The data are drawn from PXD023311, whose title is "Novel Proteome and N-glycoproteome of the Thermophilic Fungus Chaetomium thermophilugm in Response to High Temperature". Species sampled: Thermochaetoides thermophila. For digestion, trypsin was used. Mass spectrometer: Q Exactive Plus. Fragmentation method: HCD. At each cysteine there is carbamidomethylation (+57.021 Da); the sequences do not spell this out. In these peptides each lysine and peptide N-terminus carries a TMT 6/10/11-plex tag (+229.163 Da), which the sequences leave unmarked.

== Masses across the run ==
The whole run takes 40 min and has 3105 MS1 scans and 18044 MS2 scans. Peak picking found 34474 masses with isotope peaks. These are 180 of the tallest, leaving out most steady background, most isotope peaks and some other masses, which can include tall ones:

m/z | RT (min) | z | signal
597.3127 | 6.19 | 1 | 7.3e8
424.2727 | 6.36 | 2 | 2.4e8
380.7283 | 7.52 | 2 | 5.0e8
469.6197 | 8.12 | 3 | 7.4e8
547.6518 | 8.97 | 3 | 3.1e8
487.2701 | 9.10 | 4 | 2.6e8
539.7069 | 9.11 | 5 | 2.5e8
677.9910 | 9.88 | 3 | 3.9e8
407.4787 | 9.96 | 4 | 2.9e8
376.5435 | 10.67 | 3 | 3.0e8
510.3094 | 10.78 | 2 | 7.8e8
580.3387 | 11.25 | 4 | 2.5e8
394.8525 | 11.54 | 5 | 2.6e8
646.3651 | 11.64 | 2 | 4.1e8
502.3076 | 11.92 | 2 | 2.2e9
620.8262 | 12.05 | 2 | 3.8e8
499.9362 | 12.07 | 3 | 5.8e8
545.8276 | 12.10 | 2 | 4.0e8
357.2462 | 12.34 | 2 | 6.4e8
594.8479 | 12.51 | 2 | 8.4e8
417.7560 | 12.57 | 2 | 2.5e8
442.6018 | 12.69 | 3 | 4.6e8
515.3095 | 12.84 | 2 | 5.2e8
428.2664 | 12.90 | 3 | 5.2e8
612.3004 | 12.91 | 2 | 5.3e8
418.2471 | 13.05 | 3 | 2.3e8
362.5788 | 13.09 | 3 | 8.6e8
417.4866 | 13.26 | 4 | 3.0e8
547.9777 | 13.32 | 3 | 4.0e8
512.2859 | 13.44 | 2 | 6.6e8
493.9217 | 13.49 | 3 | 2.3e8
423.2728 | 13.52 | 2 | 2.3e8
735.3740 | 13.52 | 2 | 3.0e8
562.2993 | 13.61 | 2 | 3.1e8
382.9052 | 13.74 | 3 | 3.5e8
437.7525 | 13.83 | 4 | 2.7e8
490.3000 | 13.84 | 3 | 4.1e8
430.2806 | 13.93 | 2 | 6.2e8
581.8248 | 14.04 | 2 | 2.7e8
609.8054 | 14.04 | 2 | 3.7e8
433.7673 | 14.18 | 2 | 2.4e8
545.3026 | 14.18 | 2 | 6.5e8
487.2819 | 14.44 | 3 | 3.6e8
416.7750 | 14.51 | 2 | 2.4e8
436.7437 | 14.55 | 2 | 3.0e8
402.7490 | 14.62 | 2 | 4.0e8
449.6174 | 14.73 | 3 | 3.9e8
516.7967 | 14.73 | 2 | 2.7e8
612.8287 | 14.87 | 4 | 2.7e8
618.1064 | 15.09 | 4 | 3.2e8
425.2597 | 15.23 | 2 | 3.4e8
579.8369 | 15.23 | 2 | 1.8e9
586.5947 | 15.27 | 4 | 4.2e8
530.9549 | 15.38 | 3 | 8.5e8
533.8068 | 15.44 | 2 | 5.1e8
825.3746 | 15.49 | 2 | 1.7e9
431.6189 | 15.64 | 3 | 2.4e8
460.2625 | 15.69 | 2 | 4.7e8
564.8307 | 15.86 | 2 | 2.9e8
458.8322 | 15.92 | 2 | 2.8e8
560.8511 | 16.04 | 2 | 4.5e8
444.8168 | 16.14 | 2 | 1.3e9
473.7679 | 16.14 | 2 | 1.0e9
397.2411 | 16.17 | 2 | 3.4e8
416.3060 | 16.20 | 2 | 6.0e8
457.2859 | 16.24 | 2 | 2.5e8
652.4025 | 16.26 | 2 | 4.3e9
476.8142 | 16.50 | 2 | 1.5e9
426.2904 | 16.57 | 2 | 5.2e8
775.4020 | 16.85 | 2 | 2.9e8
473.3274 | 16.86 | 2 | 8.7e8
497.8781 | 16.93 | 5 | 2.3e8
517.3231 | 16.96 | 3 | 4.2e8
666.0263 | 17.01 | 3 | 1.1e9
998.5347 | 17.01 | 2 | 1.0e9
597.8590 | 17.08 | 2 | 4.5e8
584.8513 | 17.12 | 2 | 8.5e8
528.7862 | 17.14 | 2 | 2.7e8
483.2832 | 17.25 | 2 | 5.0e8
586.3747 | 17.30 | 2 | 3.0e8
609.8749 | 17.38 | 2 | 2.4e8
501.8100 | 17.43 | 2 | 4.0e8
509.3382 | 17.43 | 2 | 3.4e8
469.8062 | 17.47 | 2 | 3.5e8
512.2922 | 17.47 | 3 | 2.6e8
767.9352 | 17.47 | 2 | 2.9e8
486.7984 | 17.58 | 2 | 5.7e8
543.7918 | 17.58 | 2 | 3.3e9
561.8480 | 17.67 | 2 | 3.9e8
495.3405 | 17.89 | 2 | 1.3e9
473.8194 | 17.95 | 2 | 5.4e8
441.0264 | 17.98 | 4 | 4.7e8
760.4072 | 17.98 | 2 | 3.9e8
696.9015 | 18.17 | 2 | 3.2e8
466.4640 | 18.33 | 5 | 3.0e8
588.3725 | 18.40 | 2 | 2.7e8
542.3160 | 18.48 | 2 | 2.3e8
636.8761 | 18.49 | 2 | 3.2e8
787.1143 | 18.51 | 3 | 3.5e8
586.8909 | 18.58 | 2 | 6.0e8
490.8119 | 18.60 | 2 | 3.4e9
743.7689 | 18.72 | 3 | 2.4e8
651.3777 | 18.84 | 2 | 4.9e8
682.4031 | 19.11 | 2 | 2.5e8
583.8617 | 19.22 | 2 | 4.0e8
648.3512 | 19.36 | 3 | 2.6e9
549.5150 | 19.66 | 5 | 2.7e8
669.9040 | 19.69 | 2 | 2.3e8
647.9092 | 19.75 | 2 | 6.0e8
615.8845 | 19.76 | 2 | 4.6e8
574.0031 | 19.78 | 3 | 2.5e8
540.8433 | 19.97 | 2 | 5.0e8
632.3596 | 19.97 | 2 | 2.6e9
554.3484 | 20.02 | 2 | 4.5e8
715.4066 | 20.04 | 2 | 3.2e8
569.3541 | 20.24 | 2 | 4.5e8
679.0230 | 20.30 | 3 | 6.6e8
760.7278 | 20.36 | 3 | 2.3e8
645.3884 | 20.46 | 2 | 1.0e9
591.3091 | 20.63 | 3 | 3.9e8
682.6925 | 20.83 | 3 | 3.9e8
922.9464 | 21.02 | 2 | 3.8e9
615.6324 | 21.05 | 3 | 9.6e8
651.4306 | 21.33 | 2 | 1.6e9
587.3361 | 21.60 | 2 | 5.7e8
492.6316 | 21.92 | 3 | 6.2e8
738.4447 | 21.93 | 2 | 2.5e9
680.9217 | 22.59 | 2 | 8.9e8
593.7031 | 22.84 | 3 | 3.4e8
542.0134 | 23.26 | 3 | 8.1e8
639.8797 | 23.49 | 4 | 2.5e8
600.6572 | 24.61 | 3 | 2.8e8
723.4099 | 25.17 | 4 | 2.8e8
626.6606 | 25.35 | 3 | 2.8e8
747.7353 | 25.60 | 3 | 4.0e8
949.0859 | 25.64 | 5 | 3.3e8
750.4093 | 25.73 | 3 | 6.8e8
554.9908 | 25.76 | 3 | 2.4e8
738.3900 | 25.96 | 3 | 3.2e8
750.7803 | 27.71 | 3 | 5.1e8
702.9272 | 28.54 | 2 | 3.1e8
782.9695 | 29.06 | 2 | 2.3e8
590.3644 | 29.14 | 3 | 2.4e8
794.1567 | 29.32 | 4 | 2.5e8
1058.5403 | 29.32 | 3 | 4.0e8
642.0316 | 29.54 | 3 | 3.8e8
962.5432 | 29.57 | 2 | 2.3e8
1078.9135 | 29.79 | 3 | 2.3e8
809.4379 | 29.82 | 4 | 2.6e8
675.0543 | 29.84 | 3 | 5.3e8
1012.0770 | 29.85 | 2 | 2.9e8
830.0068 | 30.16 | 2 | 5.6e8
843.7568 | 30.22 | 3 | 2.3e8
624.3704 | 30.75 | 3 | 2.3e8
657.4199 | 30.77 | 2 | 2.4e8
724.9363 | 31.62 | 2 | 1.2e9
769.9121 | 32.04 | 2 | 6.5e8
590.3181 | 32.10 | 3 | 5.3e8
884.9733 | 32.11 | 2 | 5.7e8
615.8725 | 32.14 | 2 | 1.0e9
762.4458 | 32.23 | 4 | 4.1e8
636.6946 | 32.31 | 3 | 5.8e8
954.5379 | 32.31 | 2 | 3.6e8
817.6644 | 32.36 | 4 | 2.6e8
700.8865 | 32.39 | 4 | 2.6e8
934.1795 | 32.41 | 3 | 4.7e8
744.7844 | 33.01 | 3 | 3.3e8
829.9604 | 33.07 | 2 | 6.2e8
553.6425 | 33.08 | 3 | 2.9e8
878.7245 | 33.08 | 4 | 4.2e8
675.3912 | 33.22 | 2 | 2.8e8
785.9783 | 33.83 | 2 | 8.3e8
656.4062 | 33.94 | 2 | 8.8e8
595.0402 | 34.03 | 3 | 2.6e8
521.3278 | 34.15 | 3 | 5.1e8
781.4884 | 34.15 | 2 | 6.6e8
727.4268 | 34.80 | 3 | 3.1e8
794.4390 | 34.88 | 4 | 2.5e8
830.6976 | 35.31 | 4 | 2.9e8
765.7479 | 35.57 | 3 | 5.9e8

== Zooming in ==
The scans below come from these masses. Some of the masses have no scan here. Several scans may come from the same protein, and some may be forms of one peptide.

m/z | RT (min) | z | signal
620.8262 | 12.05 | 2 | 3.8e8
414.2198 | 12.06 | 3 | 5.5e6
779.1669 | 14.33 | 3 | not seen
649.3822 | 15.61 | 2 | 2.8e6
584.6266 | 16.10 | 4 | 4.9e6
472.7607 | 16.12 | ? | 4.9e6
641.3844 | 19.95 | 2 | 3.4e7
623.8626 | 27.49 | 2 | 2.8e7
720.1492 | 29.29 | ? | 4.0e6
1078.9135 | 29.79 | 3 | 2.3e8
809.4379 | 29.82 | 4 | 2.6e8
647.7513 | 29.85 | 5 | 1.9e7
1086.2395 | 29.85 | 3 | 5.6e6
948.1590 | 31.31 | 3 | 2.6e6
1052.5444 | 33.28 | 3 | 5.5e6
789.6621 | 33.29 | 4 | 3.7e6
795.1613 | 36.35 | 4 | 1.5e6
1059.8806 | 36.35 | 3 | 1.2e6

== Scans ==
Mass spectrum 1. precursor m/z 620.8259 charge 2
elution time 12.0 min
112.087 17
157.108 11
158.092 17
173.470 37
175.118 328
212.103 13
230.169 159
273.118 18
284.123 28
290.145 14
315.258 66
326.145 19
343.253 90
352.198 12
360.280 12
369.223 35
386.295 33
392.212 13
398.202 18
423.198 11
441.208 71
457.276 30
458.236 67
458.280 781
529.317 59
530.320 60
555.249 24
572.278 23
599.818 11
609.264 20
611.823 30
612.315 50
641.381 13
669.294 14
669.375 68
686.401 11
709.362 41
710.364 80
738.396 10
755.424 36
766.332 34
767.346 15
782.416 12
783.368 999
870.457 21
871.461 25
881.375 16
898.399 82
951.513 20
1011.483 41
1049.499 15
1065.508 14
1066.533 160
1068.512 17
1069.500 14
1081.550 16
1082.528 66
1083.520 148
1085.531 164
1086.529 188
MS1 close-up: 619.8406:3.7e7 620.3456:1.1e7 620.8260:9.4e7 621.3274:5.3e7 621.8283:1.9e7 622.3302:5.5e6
Hits: {"LDPNNPADR": "near certain"}
From: Elongation factor 1-gamma-like protein (CTHT_0067860, G0SGX0, Chaetomium thermophilum)
Interpreted peaks:
ion	m/z
y(1)	175.118
y(2)	290.145
y(4)	458.236
y(5)	572.278
y(7)	783.368
y(8)	898.399
b(1)	343.253
b(2)	458.280
b(4)	669.375
b(7)	951.513
b(8)	1066.533
y(1)-18	157.108
y(1)-17	158.092
y(2)-17	273.118
y(4)-17	441.208
y(5)-17	555.249
y(6)-17	669.294
y(8)-17	881.375
b(8)-17	1049.499
a(1)	315.258
a(4)	641.381
precursor-18^2	611.823
precursor-17^2	612.315
internal-PN	212.103
internal-PAD	284.123
internal-PNN	326.145
internal-PNNP	423.198
internal-PNNPAD	609.264
immonium R-17	112.087
cleaved tag	230.169

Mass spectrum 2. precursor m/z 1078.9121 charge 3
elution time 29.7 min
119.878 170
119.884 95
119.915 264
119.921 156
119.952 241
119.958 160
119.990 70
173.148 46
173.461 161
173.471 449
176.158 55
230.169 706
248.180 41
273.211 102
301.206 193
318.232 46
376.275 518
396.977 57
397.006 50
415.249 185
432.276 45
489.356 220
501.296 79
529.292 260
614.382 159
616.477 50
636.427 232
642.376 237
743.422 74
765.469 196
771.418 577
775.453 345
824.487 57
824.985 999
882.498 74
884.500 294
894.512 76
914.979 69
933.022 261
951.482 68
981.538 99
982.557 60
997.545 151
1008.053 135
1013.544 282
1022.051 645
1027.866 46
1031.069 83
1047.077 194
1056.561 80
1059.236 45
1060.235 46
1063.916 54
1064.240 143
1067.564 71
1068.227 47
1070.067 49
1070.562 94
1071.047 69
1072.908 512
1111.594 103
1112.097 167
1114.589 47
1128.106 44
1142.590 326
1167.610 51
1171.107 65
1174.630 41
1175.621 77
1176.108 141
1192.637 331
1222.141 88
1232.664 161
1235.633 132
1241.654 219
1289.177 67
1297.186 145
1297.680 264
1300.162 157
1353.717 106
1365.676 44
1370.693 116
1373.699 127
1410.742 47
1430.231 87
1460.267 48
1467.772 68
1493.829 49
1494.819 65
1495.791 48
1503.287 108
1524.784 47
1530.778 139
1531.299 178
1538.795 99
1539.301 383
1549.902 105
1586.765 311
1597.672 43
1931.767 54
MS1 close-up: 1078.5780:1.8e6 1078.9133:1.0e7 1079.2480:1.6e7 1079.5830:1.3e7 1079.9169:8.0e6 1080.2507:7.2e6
Hits: {"ANNLEIEEVETDVKNPSEEFLK": "near certain"}
From: Elongation factor 1-gamma-like protein (CTHT_0067860, G0SGX0, Chaetomium thermophilum)
Interpreted peaks:
ion	m/z
y(1)	376.275
y(2)	489.356
y(3)	636.427
y(4)	765.469
y(5)	894.512
y(6)	981.538
y(8)	1192.637
y(9)	1549.902
y(9)^2	775.453
y(10)^2	824.985
y(11)^2	882.498
y(12)^2	933.022
y(13)^2	997.545
y(14)^2	1047.077
y(15)^2	1111.594
y(16)^2	1176.108
y(17)^2	1232.664
y(18)^2	1297.186
y(19)^2	1353.717
y(20)^2	1410.742
y(21)^2	1467.772
b(1)	301.206
b(2)	415.249
b(3)	529.292
b(4)	642.376
b(5)	771.418
b(6)	884.500
b(7)	1013.544
b(8)	1142.590
b(9)	1241.654
b(10)	1370.693
b(12)	1586.765
b(14)^2	1022.051
b(17)^2	1171.107
b(18)^2	1235.633
b(19)^2	1300.162
b(20)^2	1373.699
b(21)^2	1430.231
y(8)-18	1174.630
y(8)-17	1175.621
y(16)-17^2	1167.610
b(15)-18^2	1070.067
b(15)-17^2	1070.562
a(1)	273.211
a(3)	501.296
a(4)	614.382
a(5)	743.422
a(8)	1114.589
precursor-18^3	1072.908
cleaved tag	230.169
y(15)^2 isotope	1112.097
y(18)^2 isotope	1297.680

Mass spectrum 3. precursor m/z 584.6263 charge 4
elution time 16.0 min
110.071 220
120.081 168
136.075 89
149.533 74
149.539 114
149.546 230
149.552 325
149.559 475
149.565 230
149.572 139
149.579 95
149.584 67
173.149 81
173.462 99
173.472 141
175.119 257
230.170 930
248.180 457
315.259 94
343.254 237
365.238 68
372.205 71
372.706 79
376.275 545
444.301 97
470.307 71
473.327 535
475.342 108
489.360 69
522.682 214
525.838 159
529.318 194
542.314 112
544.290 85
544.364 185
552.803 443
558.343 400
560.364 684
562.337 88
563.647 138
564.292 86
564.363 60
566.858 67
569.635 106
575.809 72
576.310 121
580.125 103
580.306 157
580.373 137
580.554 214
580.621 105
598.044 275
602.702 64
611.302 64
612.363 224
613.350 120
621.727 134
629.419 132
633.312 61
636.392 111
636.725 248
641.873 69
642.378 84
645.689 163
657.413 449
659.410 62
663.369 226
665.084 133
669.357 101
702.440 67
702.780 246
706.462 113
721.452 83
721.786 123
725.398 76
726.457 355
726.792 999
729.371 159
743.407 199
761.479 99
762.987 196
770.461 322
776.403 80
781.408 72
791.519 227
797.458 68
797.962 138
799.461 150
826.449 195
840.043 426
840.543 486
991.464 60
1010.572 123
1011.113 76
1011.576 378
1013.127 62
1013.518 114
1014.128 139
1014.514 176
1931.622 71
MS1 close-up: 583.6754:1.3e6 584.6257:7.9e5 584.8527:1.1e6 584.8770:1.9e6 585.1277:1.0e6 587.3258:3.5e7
Hits: {"LTNVPPKKPEAPK": "near certain"}
From: Elongation factor 1-gamma-like protein (CTHT_0067860, G0SGX0, Chaetomium thermophilum)
Interpreted peaks:
ion	m/z
y(1)	376.275
y(2)	473.327
y(3)	544.364
y(5)	770.461
y(6)^2	564.363
y(8)^2	791.519
y(9)^2	840.043
y(9)^3	560.364
y(12)^3	665.084
b(1)	343.254
b(2)	444.301
b(3)	558.343
b(4)	657.413
b(8)^3	522.682
b(10)^3	598.044
b(11)^3	621.727
a(1)	315.259
a(4)	629.419
precursor-18^4	580.125
precursor-17^4	580.373
cleaved tag	230.170
precursor-17^4 isotope	580.621
y(9)^2 isotope	840.543

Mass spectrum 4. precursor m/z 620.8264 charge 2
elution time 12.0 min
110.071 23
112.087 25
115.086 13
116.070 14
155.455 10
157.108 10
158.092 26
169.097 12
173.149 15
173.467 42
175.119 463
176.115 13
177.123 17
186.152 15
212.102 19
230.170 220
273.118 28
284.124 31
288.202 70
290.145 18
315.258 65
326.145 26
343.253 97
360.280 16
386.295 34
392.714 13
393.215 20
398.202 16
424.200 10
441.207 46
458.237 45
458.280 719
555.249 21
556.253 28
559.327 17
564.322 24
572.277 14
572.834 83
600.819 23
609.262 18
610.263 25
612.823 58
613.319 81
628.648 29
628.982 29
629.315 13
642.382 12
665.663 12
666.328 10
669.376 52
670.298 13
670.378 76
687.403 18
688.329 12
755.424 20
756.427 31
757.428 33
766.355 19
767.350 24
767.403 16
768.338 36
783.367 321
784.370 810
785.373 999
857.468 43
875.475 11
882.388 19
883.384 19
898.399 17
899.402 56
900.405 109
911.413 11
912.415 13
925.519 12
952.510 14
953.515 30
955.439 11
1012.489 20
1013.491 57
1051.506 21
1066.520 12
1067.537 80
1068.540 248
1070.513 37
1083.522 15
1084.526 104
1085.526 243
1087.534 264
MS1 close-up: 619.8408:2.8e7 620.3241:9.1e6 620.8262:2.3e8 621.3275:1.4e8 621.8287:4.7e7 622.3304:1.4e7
Same precursor as scan 1 and at about the same time. Shared peaks include that scan's b(2), b(4), y(1), y(2), y(4), y(5), y(7) and y(8).
Hits: {"LDPNNPADR": "near certain"}
From: Elongation factor 1-gamma-like protein (CTHT_0067860, G0SGX0, Chaetomium thermophilum)
Interpreted peaks:
ion	m/z
y(1)	175.119
y(2)	290.145
y(4)	458.237
y(5)	572.277
y(7)	783.367
y(8)	898.399
b(1)	343.253
b(2)	458.280
b(4)	669.376
y(1)-18	157.108
y(1)-17	158.092
y(2)-17	273.118
y(4)-17	441.207
y(5)-17	555.249
a(1)	315.258
internal-PAD	284.124
internal-PNN	326.145
internal-PNNPAD	609.262
immonium R-17	112.087
cleaved tag	230.170

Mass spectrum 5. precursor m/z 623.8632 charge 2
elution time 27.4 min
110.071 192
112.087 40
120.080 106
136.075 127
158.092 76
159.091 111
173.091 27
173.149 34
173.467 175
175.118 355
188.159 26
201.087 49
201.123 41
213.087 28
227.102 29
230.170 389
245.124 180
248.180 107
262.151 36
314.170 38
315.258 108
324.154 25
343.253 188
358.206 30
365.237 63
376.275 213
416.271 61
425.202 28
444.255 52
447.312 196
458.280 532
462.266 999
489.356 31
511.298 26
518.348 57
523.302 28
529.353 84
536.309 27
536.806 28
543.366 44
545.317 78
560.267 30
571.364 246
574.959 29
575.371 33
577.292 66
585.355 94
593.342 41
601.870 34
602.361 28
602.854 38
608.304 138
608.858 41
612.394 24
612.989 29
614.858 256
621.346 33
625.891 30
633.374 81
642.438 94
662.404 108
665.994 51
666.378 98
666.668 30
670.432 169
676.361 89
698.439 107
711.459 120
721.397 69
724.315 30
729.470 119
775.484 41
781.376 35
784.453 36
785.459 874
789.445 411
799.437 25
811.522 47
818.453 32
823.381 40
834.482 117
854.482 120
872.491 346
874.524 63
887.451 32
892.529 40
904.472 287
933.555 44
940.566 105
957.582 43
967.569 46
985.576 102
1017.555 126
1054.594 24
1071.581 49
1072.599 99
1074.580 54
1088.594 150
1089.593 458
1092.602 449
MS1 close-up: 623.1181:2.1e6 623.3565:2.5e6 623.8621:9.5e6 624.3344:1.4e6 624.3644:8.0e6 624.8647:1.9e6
Hits: {"LDIVDSLSR": "near certain"}
From: DM2 domain-containing protein (CTHT_0007300, G0RYN3, Chaetomium thermophilum)
Interpreted peaks:
ion	m/z
y(1)	175.118
y(2)	262.151
y(4)	462.266
y(5)	577.292
y(6)	676.361
y(7)	789.445
y(8)	904.472
b(1)	343.253
b(2)	458.280
b(3)	571.364
b(4)	670.432
b(5)	785.459
b(6)	872.491
b(7)	985.576
b(8)	1072.599
y(1)-17	158.092
y(2)-17	245.124
y(3)-17	358.206
y(4)-18	444.255
y(5)-17	560.267
y(8)-17	887.451
b(6)-18	854.482
b(7)-18	967.569
b(8)-18	1054.594
a(1)	315.258
a(3)	543.366
a(4)	642.438
a(7)	957.582
precursor-18^2	614.858
internal-SL	201.123
immonium R-17	112.087
cleaved tag	230.170

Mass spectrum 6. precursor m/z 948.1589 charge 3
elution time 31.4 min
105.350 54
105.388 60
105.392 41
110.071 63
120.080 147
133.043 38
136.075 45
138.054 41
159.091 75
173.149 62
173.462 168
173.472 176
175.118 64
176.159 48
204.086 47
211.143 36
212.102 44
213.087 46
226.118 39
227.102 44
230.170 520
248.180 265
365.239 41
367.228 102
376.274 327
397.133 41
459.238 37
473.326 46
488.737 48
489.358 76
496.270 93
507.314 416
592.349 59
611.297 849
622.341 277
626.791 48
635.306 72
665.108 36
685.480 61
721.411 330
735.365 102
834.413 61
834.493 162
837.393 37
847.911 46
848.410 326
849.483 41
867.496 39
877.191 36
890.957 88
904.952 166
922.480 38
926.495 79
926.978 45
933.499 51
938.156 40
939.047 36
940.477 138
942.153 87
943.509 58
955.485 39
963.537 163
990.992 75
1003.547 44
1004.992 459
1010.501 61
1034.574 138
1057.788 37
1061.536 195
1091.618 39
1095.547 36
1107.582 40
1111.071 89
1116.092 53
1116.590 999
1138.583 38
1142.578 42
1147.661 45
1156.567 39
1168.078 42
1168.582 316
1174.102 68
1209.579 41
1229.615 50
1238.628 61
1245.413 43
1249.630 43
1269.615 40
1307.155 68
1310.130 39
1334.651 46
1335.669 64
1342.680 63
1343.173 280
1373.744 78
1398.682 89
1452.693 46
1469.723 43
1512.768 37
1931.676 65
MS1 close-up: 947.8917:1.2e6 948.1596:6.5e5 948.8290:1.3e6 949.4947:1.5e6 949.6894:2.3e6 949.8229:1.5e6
Hits: {"HEDPERFELSPELAEIVDMK": "near certain"}
From: DM2 domain-containing protein (CTHT_0007300, G0RYN3, Chaetomium thermophilum)
Interpreted peaks:
ion	m/z
y(1)	376.274
y(2)	507.314
y(3)	622.341
y(4)	721.411
y(5)	834.493
y(6)	963.537
y(7)	1034.574
y(8)	1147.661
y(10)	1373.744
y(15)^2	1003.547
y(17)^2	1116.590
y(18)^2	1174.102
y(19)^2	1238.628
b(1)	367.228
b(2)	496.270
b(3)	611.297
b(5)	837.393
b(8)	1269.615
b(8)^2	635.306
b(10)	1469.723
b(10)^2	735.365
b(12)^2	848.410
b(13)^2	904.952
b(14)^2	940.477
b(15)^2	1004.992
b(16)^2	1061.536
b(17)^2	1111.071
b(18)^2	1168.582
y(17)-18^2	1107.582
y(19)-18^2	1229.615
b(6)-17^2	488.737
b(8)-17^2	626.791
b(10)-17	1452.693
precursor-18^3	942.153
internal-DP	213.087
internal-PE	227.102
immonium H	110.071
immonium F	120.080
cleaved tag	230.170

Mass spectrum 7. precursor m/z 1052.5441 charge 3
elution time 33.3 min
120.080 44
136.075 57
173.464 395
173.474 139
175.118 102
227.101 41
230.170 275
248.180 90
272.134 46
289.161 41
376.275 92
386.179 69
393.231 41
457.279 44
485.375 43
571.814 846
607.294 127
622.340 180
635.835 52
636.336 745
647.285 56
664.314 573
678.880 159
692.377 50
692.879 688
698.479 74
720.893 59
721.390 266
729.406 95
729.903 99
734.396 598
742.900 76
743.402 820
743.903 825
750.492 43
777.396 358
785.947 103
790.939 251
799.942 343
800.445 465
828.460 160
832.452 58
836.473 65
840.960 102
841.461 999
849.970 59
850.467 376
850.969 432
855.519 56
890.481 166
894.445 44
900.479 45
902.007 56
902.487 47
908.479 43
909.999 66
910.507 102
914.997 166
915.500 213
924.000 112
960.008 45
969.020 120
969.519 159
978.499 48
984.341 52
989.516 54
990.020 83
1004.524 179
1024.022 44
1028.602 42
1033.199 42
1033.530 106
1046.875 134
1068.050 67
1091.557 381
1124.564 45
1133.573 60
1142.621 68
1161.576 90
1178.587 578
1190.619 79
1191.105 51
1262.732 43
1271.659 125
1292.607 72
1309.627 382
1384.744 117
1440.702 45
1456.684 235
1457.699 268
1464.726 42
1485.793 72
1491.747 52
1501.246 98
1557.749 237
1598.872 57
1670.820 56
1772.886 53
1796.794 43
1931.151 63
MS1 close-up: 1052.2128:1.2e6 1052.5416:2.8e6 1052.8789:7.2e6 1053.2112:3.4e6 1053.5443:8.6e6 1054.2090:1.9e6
Hits: {"YKYNDELTLTFMSSNLIGGFNNR": "near certain"}
From: Elongation factor 1-gamma-like protein (CTHT_0067860, G0SGX0, Chaetomium thermophilum)
Interpreted peaks:
ion	m/z
y(1)	175.118
y(2)	289.161
y(5)	607.294
y(6)	664.314
y(7)	777.396
y(8)	890.481
y(9)	1004.524
y(10)	1091.557
y(11)	1178.587
y(12)	1309.627
y(13)	1456.684
y(14)	1557.749
y(15)	1670.820
b(1)	393.231
b(2)	750.492
b(3)^2	457.279
b(5)	1142.621
b(5)^2	571.814
b(6)	1271.659
b(6)^2	636.336
b(7)	1384.744
b(7)^2	692.879
b(8)	1485.793
b(8)^2	743.402
b(9)	1598.872
b(9)^2	799.942
b(10)^2	850.467
b(11)^2	924.000
b(12)^2	989.516
b(15)^2	1133.573
y(2)-17	272.134
y(3)-17	386.179
y(6)-17	647.285
y(12)-17	1292.607
b(8)-18^2	734.396
b(9)-18^2	790.939
b(10)-18^2	841.461
b(11)-18^2	914.997
b(13)-18^2	1024.022
b(15)-18^2	1124.564
precursor-17^3	1046.875
immonium F	120.080
immonium Y	136.075
cleaved tag	230.170
b(8)^2 isotope	743.903
b(9)^2 isotope	800.445
b(10)^2 isotope	850.969
b(11)-18^2 isotope	915.500
b(12)^2 isotope	990.020
y(13) isotope	1457.699

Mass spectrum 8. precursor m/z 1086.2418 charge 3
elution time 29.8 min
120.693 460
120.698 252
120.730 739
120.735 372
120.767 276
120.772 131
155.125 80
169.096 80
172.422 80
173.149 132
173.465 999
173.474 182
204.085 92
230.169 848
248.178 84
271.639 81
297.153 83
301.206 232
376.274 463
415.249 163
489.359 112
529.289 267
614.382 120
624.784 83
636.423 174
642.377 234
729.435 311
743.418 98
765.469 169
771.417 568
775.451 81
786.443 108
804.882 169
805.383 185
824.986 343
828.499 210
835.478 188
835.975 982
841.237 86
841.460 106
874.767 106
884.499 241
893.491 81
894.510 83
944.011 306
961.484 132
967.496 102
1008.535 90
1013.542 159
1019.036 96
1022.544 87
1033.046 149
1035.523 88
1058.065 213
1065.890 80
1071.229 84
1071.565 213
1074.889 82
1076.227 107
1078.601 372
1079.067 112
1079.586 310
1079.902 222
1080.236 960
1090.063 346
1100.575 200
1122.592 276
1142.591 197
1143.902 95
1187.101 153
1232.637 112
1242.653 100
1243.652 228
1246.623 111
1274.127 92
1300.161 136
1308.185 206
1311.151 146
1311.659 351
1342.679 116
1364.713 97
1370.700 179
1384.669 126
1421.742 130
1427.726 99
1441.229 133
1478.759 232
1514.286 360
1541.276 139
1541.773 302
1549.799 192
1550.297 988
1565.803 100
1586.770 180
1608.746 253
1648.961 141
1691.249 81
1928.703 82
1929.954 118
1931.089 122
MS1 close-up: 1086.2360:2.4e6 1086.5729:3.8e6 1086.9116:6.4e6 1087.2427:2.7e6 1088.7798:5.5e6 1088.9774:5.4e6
Against scan 2, the neutral mass is about 21.99 Da heavier. The peaks in common include scan 2's b(10), y(1), y(2), y(3), y(4), y(5), y(9)^2 and y(10)^2. Moved by the same mass, divided by the ion's charge: that scan's b(12) to 1608.746, b(14)^2 to 1033.046, b(18)^2 to 1246.623, b(19)^2 to 1311.151, b(20)^2 to 1384.669.
Hits: {"ANNLEIEEVETDVKNPSEEFLK and a sodium ion in place of a proton (+21.982 Da), position not fixed by the fragments": "very likely"}
From: Elongation factor 1-gamma-like protein (CTHT_0067860, G0SGX0, Chaetomium thermophilum)
Interpreted peaks:
ion	m/z
y(1)	376.274
y(2)	489.359
y(3)	636.423
y(4)	765.469
y(5)	894.510
y(7)	1078.601
y(9)^2	775.451
y(10)	1648.961
y(10)^2	824.986
y(11)^2	893.491
y(12)^2	944.011
y(13)^2	1008.535
y(14)^2	1058.065
y(15)^2	1122.592
y(16)^2	1187.101
y(17)^2	1243.652
y(18)^2	1308.185
y(19)^2	1364.713
y(20)^2	1421.742
y(21)^2	1478.759
b(1)	301.206
b(2)	415.249
b(3)	529.289
b(4)	642.377
b(5)	771.417
b(6)	884.499
b(7)	1013.542
b(8)	1142.591
b(10)	1370.700
b(12)	1608.746
b(14)^2	1033.046
b(15)^2	1090.063
b(18)^2	1246.623
b(19)^2	1311.151
b(20)^2	1384.669
b(21)^2	1441.229
a(4)	614.382
a(5)	743.418
precursor-18^3	1080.236
cleaved tag	230.169
b(19)^2 isotope	1311.659

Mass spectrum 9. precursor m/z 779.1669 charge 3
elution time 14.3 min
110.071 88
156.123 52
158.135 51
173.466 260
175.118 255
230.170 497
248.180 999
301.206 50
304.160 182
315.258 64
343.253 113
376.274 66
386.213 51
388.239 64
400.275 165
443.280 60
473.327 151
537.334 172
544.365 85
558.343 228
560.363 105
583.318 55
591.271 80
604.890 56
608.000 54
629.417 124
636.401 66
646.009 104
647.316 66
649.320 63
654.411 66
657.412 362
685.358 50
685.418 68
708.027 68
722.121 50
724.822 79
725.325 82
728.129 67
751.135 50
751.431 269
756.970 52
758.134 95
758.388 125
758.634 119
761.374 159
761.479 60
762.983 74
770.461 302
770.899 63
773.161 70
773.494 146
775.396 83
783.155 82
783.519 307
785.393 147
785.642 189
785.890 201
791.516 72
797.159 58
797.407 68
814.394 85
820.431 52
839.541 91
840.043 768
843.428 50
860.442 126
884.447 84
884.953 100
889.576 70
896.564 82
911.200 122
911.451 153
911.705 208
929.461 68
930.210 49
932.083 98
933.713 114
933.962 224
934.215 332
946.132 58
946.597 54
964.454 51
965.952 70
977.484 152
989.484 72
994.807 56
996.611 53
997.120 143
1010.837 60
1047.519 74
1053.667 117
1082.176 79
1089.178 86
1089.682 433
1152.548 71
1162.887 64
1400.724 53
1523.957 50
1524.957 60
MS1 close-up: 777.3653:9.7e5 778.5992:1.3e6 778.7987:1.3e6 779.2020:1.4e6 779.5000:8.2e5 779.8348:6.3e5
Same neutral mass as scan 3, in a different charge state, but 2 min earlier. Shared peaks include that scan's b(3), b(4), y(1), y(2), y(3), y(5), y(8)^2 and y(9)^2.
Hits: {"LTNVPPKKPEAPK": "near certain"}
From: Elongation factor 1-gamma-like protein (CTHT_0067860, G0SGX0, Chaetomium thermophilum)
Interpreted peaks:
ion	m/z
y(1)	376.274
y(2)	473.327
y(3)	544.365
y(5)	770.461
y(8)^2	791.516
y(9)^2	840.043
y(10)^2	889.576
y(11)^2	946.597
y(12)^2	997.120
b(1)	343.253
b(3)	558.343
b(4)	657.412
b(7)^2	604.890
b(8)^2	783.519
b(10)^2	896.564
b(11)^2	932.083
a(1)	315.258
a(4)	629.417
precursor-18^3	773.161
precursor-17^3	773.494
cleaved tag	230.170

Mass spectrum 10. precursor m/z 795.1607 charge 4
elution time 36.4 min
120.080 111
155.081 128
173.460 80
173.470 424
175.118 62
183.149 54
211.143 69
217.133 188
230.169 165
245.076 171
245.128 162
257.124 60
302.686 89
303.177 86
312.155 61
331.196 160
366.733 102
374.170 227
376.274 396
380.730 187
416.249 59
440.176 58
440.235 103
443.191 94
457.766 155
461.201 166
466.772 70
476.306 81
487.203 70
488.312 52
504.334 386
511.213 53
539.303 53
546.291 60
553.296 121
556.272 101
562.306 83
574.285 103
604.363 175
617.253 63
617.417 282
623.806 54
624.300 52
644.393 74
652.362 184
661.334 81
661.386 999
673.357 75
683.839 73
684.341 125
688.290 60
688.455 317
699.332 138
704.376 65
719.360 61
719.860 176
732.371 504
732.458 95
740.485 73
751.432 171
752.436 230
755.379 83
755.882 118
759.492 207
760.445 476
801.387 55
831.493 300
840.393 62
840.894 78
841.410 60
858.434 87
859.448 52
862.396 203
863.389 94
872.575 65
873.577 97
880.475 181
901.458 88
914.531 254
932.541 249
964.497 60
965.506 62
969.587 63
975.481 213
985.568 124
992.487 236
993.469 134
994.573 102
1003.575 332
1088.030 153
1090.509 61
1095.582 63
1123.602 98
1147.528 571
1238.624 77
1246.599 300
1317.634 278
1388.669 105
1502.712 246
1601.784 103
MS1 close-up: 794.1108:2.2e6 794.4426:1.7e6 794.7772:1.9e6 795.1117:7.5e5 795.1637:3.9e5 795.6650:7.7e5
Hits: {"VFQGVATAPFESLVNAAVGDLYCVHQR": "near certain"}
From: Major facilitator superfamily (MFS) profile domain-containing protein (CTHT_0030510, G0S3S9, Chaetomium thermophilum)
Interpreted peaks:
ion	m/z
y(1)	175.118
y(2)	303.177
y(3)	440.235
y(4)	539.303
y(5)	699.332
y(6)	862.396
y(7)	975.481
y(8)	1090.509
y(9)	1147.528
y(10)	1246.599
y(10)^2	623.806
y(11)	1317.634
y(12)	1388.669
y(13)	1502.712
y(14)	1601.784
y(14)^2	801.387
y(16)^2	901.458
y(19)^2	1088.030
b(2)	476.306
b(3)	604.363
b(4)	661.386
b(5)	760.445
b(6)	831.493
b(7)	932.541
b(8)	1003.575
b(7)-18	914.531
b(8)-18	985.568
a(5)	732.458
internal-NAA	257.124
internal-PFE	374.170
internal-PFES	461.201
internal-PFESL	574.285
internal-PFESLV	673.357
immonium F	120.080
cleaved tag	230.169

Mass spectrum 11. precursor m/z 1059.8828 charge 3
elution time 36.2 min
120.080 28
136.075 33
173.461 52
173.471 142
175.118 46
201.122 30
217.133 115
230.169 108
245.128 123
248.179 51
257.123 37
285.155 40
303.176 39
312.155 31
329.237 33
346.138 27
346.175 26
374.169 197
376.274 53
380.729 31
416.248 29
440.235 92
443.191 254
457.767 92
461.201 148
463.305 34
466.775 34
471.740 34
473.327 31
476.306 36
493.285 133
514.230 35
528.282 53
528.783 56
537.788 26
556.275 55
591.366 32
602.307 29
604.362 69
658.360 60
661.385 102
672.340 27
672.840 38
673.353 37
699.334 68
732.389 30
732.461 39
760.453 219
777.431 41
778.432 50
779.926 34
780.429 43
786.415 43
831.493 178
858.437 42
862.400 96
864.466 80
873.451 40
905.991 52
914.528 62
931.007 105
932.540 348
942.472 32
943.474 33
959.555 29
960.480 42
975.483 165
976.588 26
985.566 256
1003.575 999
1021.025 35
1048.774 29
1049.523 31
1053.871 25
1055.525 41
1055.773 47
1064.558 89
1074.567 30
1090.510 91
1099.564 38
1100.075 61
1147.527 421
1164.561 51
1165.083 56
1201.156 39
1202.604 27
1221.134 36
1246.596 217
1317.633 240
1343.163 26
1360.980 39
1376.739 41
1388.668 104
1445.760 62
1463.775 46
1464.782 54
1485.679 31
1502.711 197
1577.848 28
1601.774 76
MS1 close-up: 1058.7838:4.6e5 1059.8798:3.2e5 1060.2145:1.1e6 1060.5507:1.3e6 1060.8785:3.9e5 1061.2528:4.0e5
The same neutral mass as scan 10, in a different charge state and at about the same time. Recurring here: that scan's y(7), y(8), y(9), y(10), y(11), y(12), y(13) and y(14).
Hits: {"VFQGVATAPFESLVNAAVGDLYCVHQR": "near certain"}
From: Major facilitator superfamily (MFS) profile domain-containing protein (CTHT_0030510, G0S3S9, Chaetomium thermophilum)
Interpreted peaks:
ion	m/z
y(1)	175.118
y(2)	303.176
y(3)	440.235
y(5)	699.334
y(6)	862.400
y(7)	975.483
y(8)	1090.510
y(9)	1147.527
y(10)	1246.596
y(11)	1317.633
y(12)	1388.668
y(13)	1502.711
y(14)	1601.774
b(1)	329.237
b(2)	476.306
b(3)	604.362
b(4)	661.385
b(5)	760.453
b(6)	831.493
b(7)	932.540
b(8)	1003.575
b(11)	1376.739
b(12)	1463.775
y(13)-17	1485.679
y(21)-18^2	1165.083
y(25)-17^2	1343.163
b(7)-18	914.528
b(8)-18	985.566
b(12)-18	1445.760
a(5)	732.461
precursor-18^3	1053.871
internal-SL	201.122
internal-PF-28	217.133
internal-PF	245.128
internal-NAA	257.123
internal-QGV	285.155
internal-PFE	374.169
internal-PFES	461.201
internal-PFESLV	673.353
immonium F	120.080
immonium Y	136.075
cleaved tag	230.169
b(12) isotope	1464.782

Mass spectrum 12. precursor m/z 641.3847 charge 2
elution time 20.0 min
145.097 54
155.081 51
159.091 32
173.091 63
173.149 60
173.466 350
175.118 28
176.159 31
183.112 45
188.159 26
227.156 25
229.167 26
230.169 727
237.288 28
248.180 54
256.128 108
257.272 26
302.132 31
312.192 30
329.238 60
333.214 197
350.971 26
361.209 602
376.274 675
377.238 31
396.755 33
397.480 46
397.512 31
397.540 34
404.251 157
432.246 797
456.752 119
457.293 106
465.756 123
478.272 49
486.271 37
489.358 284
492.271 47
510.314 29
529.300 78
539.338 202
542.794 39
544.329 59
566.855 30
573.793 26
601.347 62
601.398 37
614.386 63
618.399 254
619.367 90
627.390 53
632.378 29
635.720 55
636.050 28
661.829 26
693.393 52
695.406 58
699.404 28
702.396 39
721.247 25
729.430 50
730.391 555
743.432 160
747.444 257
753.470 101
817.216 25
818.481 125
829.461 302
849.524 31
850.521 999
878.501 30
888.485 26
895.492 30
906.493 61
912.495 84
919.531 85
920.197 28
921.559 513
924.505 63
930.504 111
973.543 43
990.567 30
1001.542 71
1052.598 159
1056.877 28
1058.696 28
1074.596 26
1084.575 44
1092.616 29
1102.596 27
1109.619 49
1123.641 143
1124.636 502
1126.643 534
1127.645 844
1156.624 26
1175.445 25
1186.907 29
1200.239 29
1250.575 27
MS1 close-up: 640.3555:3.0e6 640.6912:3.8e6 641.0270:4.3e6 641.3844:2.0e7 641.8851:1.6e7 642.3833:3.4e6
Hits: {"MAPITYK": "very likely"}
From: GTPase rac-like protein (CTHT_0013050, G0S1B9, Chaetomium thermophilum)
Interpreted peaks:
ion	m/z
y(1)	376.274
y(2)	539.338
y(4)	753.470
y(4)^2	377.238
y(5)	850.521
y(6)	921.559
b(1)	361.209
b(2)	432.246
b(3)	529.300
b(5)	743.432
b(6)	906.493
b(6)-18	888.485
a(1)	333.214
a(2)	404.251
a(6)	878.501
precursor-18^2	632.378
internal-PIT	312.192
cleaved tag	230.169
Likely co-fragmented peptide: VQSGEVTATAEEIK/3 at m/z 640.69, with b(2) 457.293, y(2) 489.358, b(3) 544.329, b(4) 601.347, y(3) 618.399, b(5) 730.391, y(4) 747.444, y(5) 818.481, b(6) 829.461, y(6) 919.531, b(7) 930.504, y(7) 990.567, b(8) 1001.542, b(9) 1102.596

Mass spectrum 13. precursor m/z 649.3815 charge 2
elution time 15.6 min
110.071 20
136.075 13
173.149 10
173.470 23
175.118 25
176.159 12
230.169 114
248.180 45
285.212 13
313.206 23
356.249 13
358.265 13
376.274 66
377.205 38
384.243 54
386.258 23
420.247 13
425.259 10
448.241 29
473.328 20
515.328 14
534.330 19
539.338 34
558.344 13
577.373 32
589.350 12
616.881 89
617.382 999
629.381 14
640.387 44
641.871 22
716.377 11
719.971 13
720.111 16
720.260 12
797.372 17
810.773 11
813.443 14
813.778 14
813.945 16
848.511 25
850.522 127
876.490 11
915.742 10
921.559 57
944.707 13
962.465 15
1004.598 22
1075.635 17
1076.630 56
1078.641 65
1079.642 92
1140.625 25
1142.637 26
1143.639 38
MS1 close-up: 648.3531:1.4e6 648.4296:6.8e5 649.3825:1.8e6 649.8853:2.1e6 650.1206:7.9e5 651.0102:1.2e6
Compared with scan 12, the neutral mass is about 15.99 Da heavier. Shared peaks include that scan's y(1), y(2), y(5) and y(6). Shifted by that mass: scan 12's b(1) to 377.205, b(2) to 448.241.
Hits: {"M[Oxidation]APITYK": "near certain"}
From: GTPase rac-like protein (CTHT_0013050, G0S1B9, Chaetomium thermophilum)
Interpreted peaks:
ion	m/z
y(1)	376.274
y(2)	539.338
y(3)	640.387
y(5)	850.522
y(6)	921.559
b(1)	377.205
b(2)	448.241
y(1)-18	358.265
b(2)-64	384.243
a(2)	420.247
precursor-64^2	617.382
immonium Y	136.075
cleaved tag	230.169

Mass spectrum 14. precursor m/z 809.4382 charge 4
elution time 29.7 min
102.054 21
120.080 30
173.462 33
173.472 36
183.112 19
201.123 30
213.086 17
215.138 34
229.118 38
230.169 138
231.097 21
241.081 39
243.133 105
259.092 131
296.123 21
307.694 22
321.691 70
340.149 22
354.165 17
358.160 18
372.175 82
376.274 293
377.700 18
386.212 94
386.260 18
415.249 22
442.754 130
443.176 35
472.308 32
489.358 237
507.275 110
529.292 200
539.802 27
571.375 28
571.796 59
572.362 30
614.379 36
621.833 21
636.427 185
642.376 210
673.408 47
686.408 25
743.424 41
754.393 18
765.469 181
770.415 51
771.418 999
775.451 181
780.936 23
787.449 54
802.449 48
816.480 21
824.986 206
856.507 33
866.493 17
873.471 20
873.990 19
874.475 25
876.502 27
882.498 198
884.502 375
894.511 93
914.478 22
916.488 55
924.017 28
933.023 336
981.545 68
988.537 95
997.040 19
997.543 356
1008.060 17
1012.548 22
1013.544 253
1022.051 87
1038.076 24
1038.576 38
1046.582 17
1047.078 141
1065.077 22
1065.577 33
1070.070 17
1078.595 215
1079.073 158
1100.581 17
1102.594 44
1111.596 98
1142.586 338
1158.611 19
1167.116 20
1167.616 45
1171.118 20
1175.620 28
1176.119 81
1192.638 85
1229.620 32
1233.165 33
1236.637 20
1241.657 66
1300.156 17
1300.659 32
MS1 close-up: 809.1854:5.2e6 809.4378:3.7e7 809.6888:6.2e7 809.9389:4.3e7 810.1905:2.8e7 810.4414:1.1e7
The same neutral mass as scan 2, in a different charge state and at about the same time. Recurring here: scan 2's y(9)^2, y(10)^2, y(11)^2, y(12)^2, y(13)^2, y(14)^2, y(15)^2 and y(16)^2.
Hits: {"ANNLEIEEVETDVKNPSEEFLK": "near certain"}
From: Elongation factor 1-gamma-like protein (CTHT_0067860, G0SGX0, Chaetomium thermophilum)
Interpreted peaks:
ion	m/z
y(1)	376.274
y(2)	489.358
y(3)	636.427
y(4)	765.469
y(5)	894.511
y(6)	981.545
y(7)	1078.595
y(7)^2	539.802
y(8)	1192.638
y(9)^2	775.451
y(10)^2	824.986
y(11)^2	882.498
y(12)^2	933.023
y(13)^2	997.543
y(14)^2	1047.078
y(15)^2	1111.596
y(16)^2	1176.119
b(2)	415.249
b(3)	529.292
b(4)	642.376
b(5)	771.418
b(6)	884.502
b(7)	1013.544
b(8)	1142.586
b(9)	1241.657
b(14)^2	1022.051
b(15)^2	1079.073
b(17)^2	1171.118
b(19)^2	1300.156
y(5)-18	876.502
y(8)-17	1175.620
y(10)-17^2	816.480
y(11)-17^2	873.990
y(12)-18^2	924.017
y(13)-18^2	988.537
y(14)-18^2	1038.076
y(15)-18^2	1102.594
y(16)-18^2	1167.116
y(16)-17^2	1167.616
b(5)-17	754.393
b(6)-18	866.493
b(15)-18^2	1070.070
a(4)	614.379
a(5)	743.424
a(6)	856.507
internal-EV-28	201.123
internal-ET-18	213.086
internal-LE-28	215.138
internal-EV	229.118
internal-ET	231.097
internal-EE-18	241.081
internal-LE	243.133
internal-EE	259.092
internal-EEV-18	340.149
internal-EIE-18	354.165
internal-EEV	358.160
internal-EIE	372.175
internal-PSEE	443.176
internal-KN	472.308
internal-VKN	571.375
internal-DVK	572.362
internal-TDVK	673.408
immonium E	102.054
immonium F	120.080
cleaved tag	230.169
y(14)-18^2 isotope	1038.576
b(19)^2 isotope	1300.659

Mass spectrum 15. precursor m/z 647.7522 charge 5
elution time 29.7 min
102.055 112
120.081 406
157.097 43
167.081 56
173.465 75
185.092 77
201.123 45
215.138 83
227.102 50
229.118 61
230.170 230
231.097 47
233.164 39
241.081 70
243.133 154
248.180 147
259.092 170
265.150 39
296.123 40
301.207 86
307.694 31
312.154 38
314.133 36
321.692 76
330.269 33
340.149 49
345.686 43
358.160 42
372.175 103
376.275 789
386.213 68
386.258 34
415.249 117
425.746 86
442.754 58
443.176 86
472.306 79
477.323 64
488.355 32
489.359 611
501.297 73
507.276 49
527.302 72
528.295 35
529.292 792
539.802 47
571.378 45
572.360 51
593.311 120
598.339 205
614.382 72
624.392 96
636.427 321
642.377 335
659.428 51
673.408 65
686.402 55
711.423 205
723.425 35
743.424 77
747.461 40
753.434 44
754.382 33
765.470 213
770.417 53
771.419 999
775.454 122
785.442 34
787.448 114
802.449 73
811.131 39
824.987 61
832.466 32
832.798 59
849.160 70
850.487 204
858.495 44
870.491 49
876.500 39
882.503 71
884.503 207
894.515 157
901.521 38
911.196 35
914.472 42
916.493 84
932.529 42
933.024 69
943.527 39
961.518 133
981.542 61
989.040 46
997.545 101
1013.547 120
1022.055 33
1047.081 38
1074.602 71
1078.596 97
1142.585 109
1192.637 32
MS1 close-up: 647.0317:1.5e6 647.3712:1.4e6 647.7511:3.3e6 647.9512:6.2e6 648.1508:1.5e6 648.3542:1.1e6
The same neutral mass as scan 14, in a different charge state and at about the same time. Shared peaks include scan 14's y(7)^2, y(8), y(9)^2, y(10)^2, y(11)^2, y(12)^2, y(13)^2 and y(14)^2.
Hits: {"ANNLEIEEVETDVKNPSEEFLK": "near certain"}
From: Elongation factor 1-gamma-like protein (CTHT_0067860, G0SGX0, Chaetomium thermophilum)
Interpreted peaks:
ion	m/z
y(1)	376.275
y(2)	489.359
y(3)	636.427
y(4)	765.470
y(5)	894.515
y(6)	981.542
y(7)	1078.596
y(7)^2	539.802
y(8)	1192.637
y(9)^2	775.454
y(10)^2	824.987
y(11)^2	882.503
y(12)^2	933.024
y(13)^2	997.545
y(14)^2	1047.081
b(1)	301.207
b(2)	415.249
b(3)	529.292
b(4)	642.377
b(5)	771.419
b(6)	884.503
b(7)	1013.547
b(8)	1142.585
b(14)^2	1022.055
y(4)-18	747.461
y(5)-18	876.500
y(13)-17^2	989.040
a(3)	501.297
a(4)	614.382
a(5)	743.424
internal-PS-28	157.097
internal-PS-18	167.081
internal-PS	185.092
internal-EV-28	201.123
internal-LE-28	215.138
internal-EV	229.118
internal-ET	231.097
internal-EE-18	241.081
internal-LE	243.133
internal-EE	259.092
internal-PSE-18	296.123
internal-PSE	314.133
internal-EEV-18	340.149
internal-EEV	358.160
internal-EIE	372.175
internal-PSEE	443.176
internal-KN	472.306
internal-VKN	571.378
internal-DVK	572.360
internal-TDVK	673.408
internal-DVKN	686.402
immonium E	102.055
immonium F	120.081
cleaved tag	230.170

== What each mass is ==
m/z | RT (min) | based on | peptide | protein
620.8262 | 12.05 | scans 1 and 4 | LDPNNPADR | Elongation factor 1-gamma-like protein (G0SGX0)
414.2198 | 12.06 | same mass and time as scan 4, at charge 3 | LDPNNPADR | Elongation factor 1-gamma-like protein (G0SGX0)
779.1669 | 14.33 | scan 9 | LTNVPPKKPEAPK | Elongation factor 1-gamma-like protein (G0SGX0)
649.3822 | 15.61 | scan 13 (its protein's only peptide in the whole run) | M[Oxidation]APITYK | GTPase rac-like protein (G0S1B9) (rests on one peptide)
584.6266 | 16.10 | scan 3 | LTNVPPKKPEAPK | Elongation factor 1-gamma-like protein (G0SGX0)
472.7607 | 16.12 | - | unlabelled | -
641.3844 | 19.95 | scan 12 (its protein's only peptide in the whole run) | MAPITYK | GTPase rac-like protein (G0S1B9) (rests on one peptide)
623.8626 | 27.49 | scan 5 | LDIVDSLSR | DM2 domain-containing protein (G0RYN3)
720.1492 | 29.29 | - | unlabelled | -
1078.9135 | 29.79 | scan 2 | ANNLEIEEVETDVKNPSEEFLK | Elongation factor 1-gamma-like protein (G0SGX0)
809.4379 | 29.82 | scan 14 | ANNLEIEEVETDVKNPSEEFLK | Elongation factor 1-gamma-like protein (G0SGX0)
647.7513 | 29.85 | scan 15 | ANNLEIEEVETDVKNPSEEFLK | Elongation factor 1-gamma-like protein (G0SGX0)
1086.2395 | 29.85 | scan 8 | ANNLEIEEVETDVKNPSEEFLK and a sodium ion in place of a proton (+21.982 Da), position not fixed by the fragments | Elongation factor 1-gamma-like protein (G0SGX0)
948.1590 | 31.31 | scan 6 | HEDPERFELSPELAEIVDMK | DM2 domain-containing protein (G0RYN3)
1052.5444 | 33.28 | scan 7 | YKYNDELTLTFMSSNLIGGFNNR | Elongation factor 1-gamma-like protein (G0SGX0)
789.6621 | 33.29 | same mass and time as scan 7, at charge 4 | YKYNDELTLTFMSSNLIGGFNNR | Elongation factor 1-gamma-like protein (G0SGX0)
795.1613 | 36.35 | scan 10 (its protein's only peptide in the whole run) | VFQGVATAPFESLVNAAVGDLYCVHQR | Major facilitator superfamily (MFS) profile domain-containing protein (G0S3S9) (rests on one peptide)
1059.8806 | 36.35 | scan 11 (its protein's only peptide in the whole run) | VFQGVATAPFESLVNAAVGDLYCVHQR | Major facilitator superfamily (MFS) profile domain-containing protein (G0S3S9) (rests on one peptide)

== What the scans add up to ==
- Scans 1, 2, 3, 4, 7, 8, 9, 14 and 15: 4 peptides of Elongation factor 1-gamma-like protein (CTHT_0067860, G0SGX0, Chaetomium thermophilum). These scans cover residues 24-45, 213-225, 302-324 and 376-384 of its 413 residues.
- Scans 5 and 6: 2 peptides of DM2 domain-containing protein (CTHT_0007300, G0RYN3, Chaetomium thermophilum). These scans cover residues 114-122 and 291-310 of its 539 residues.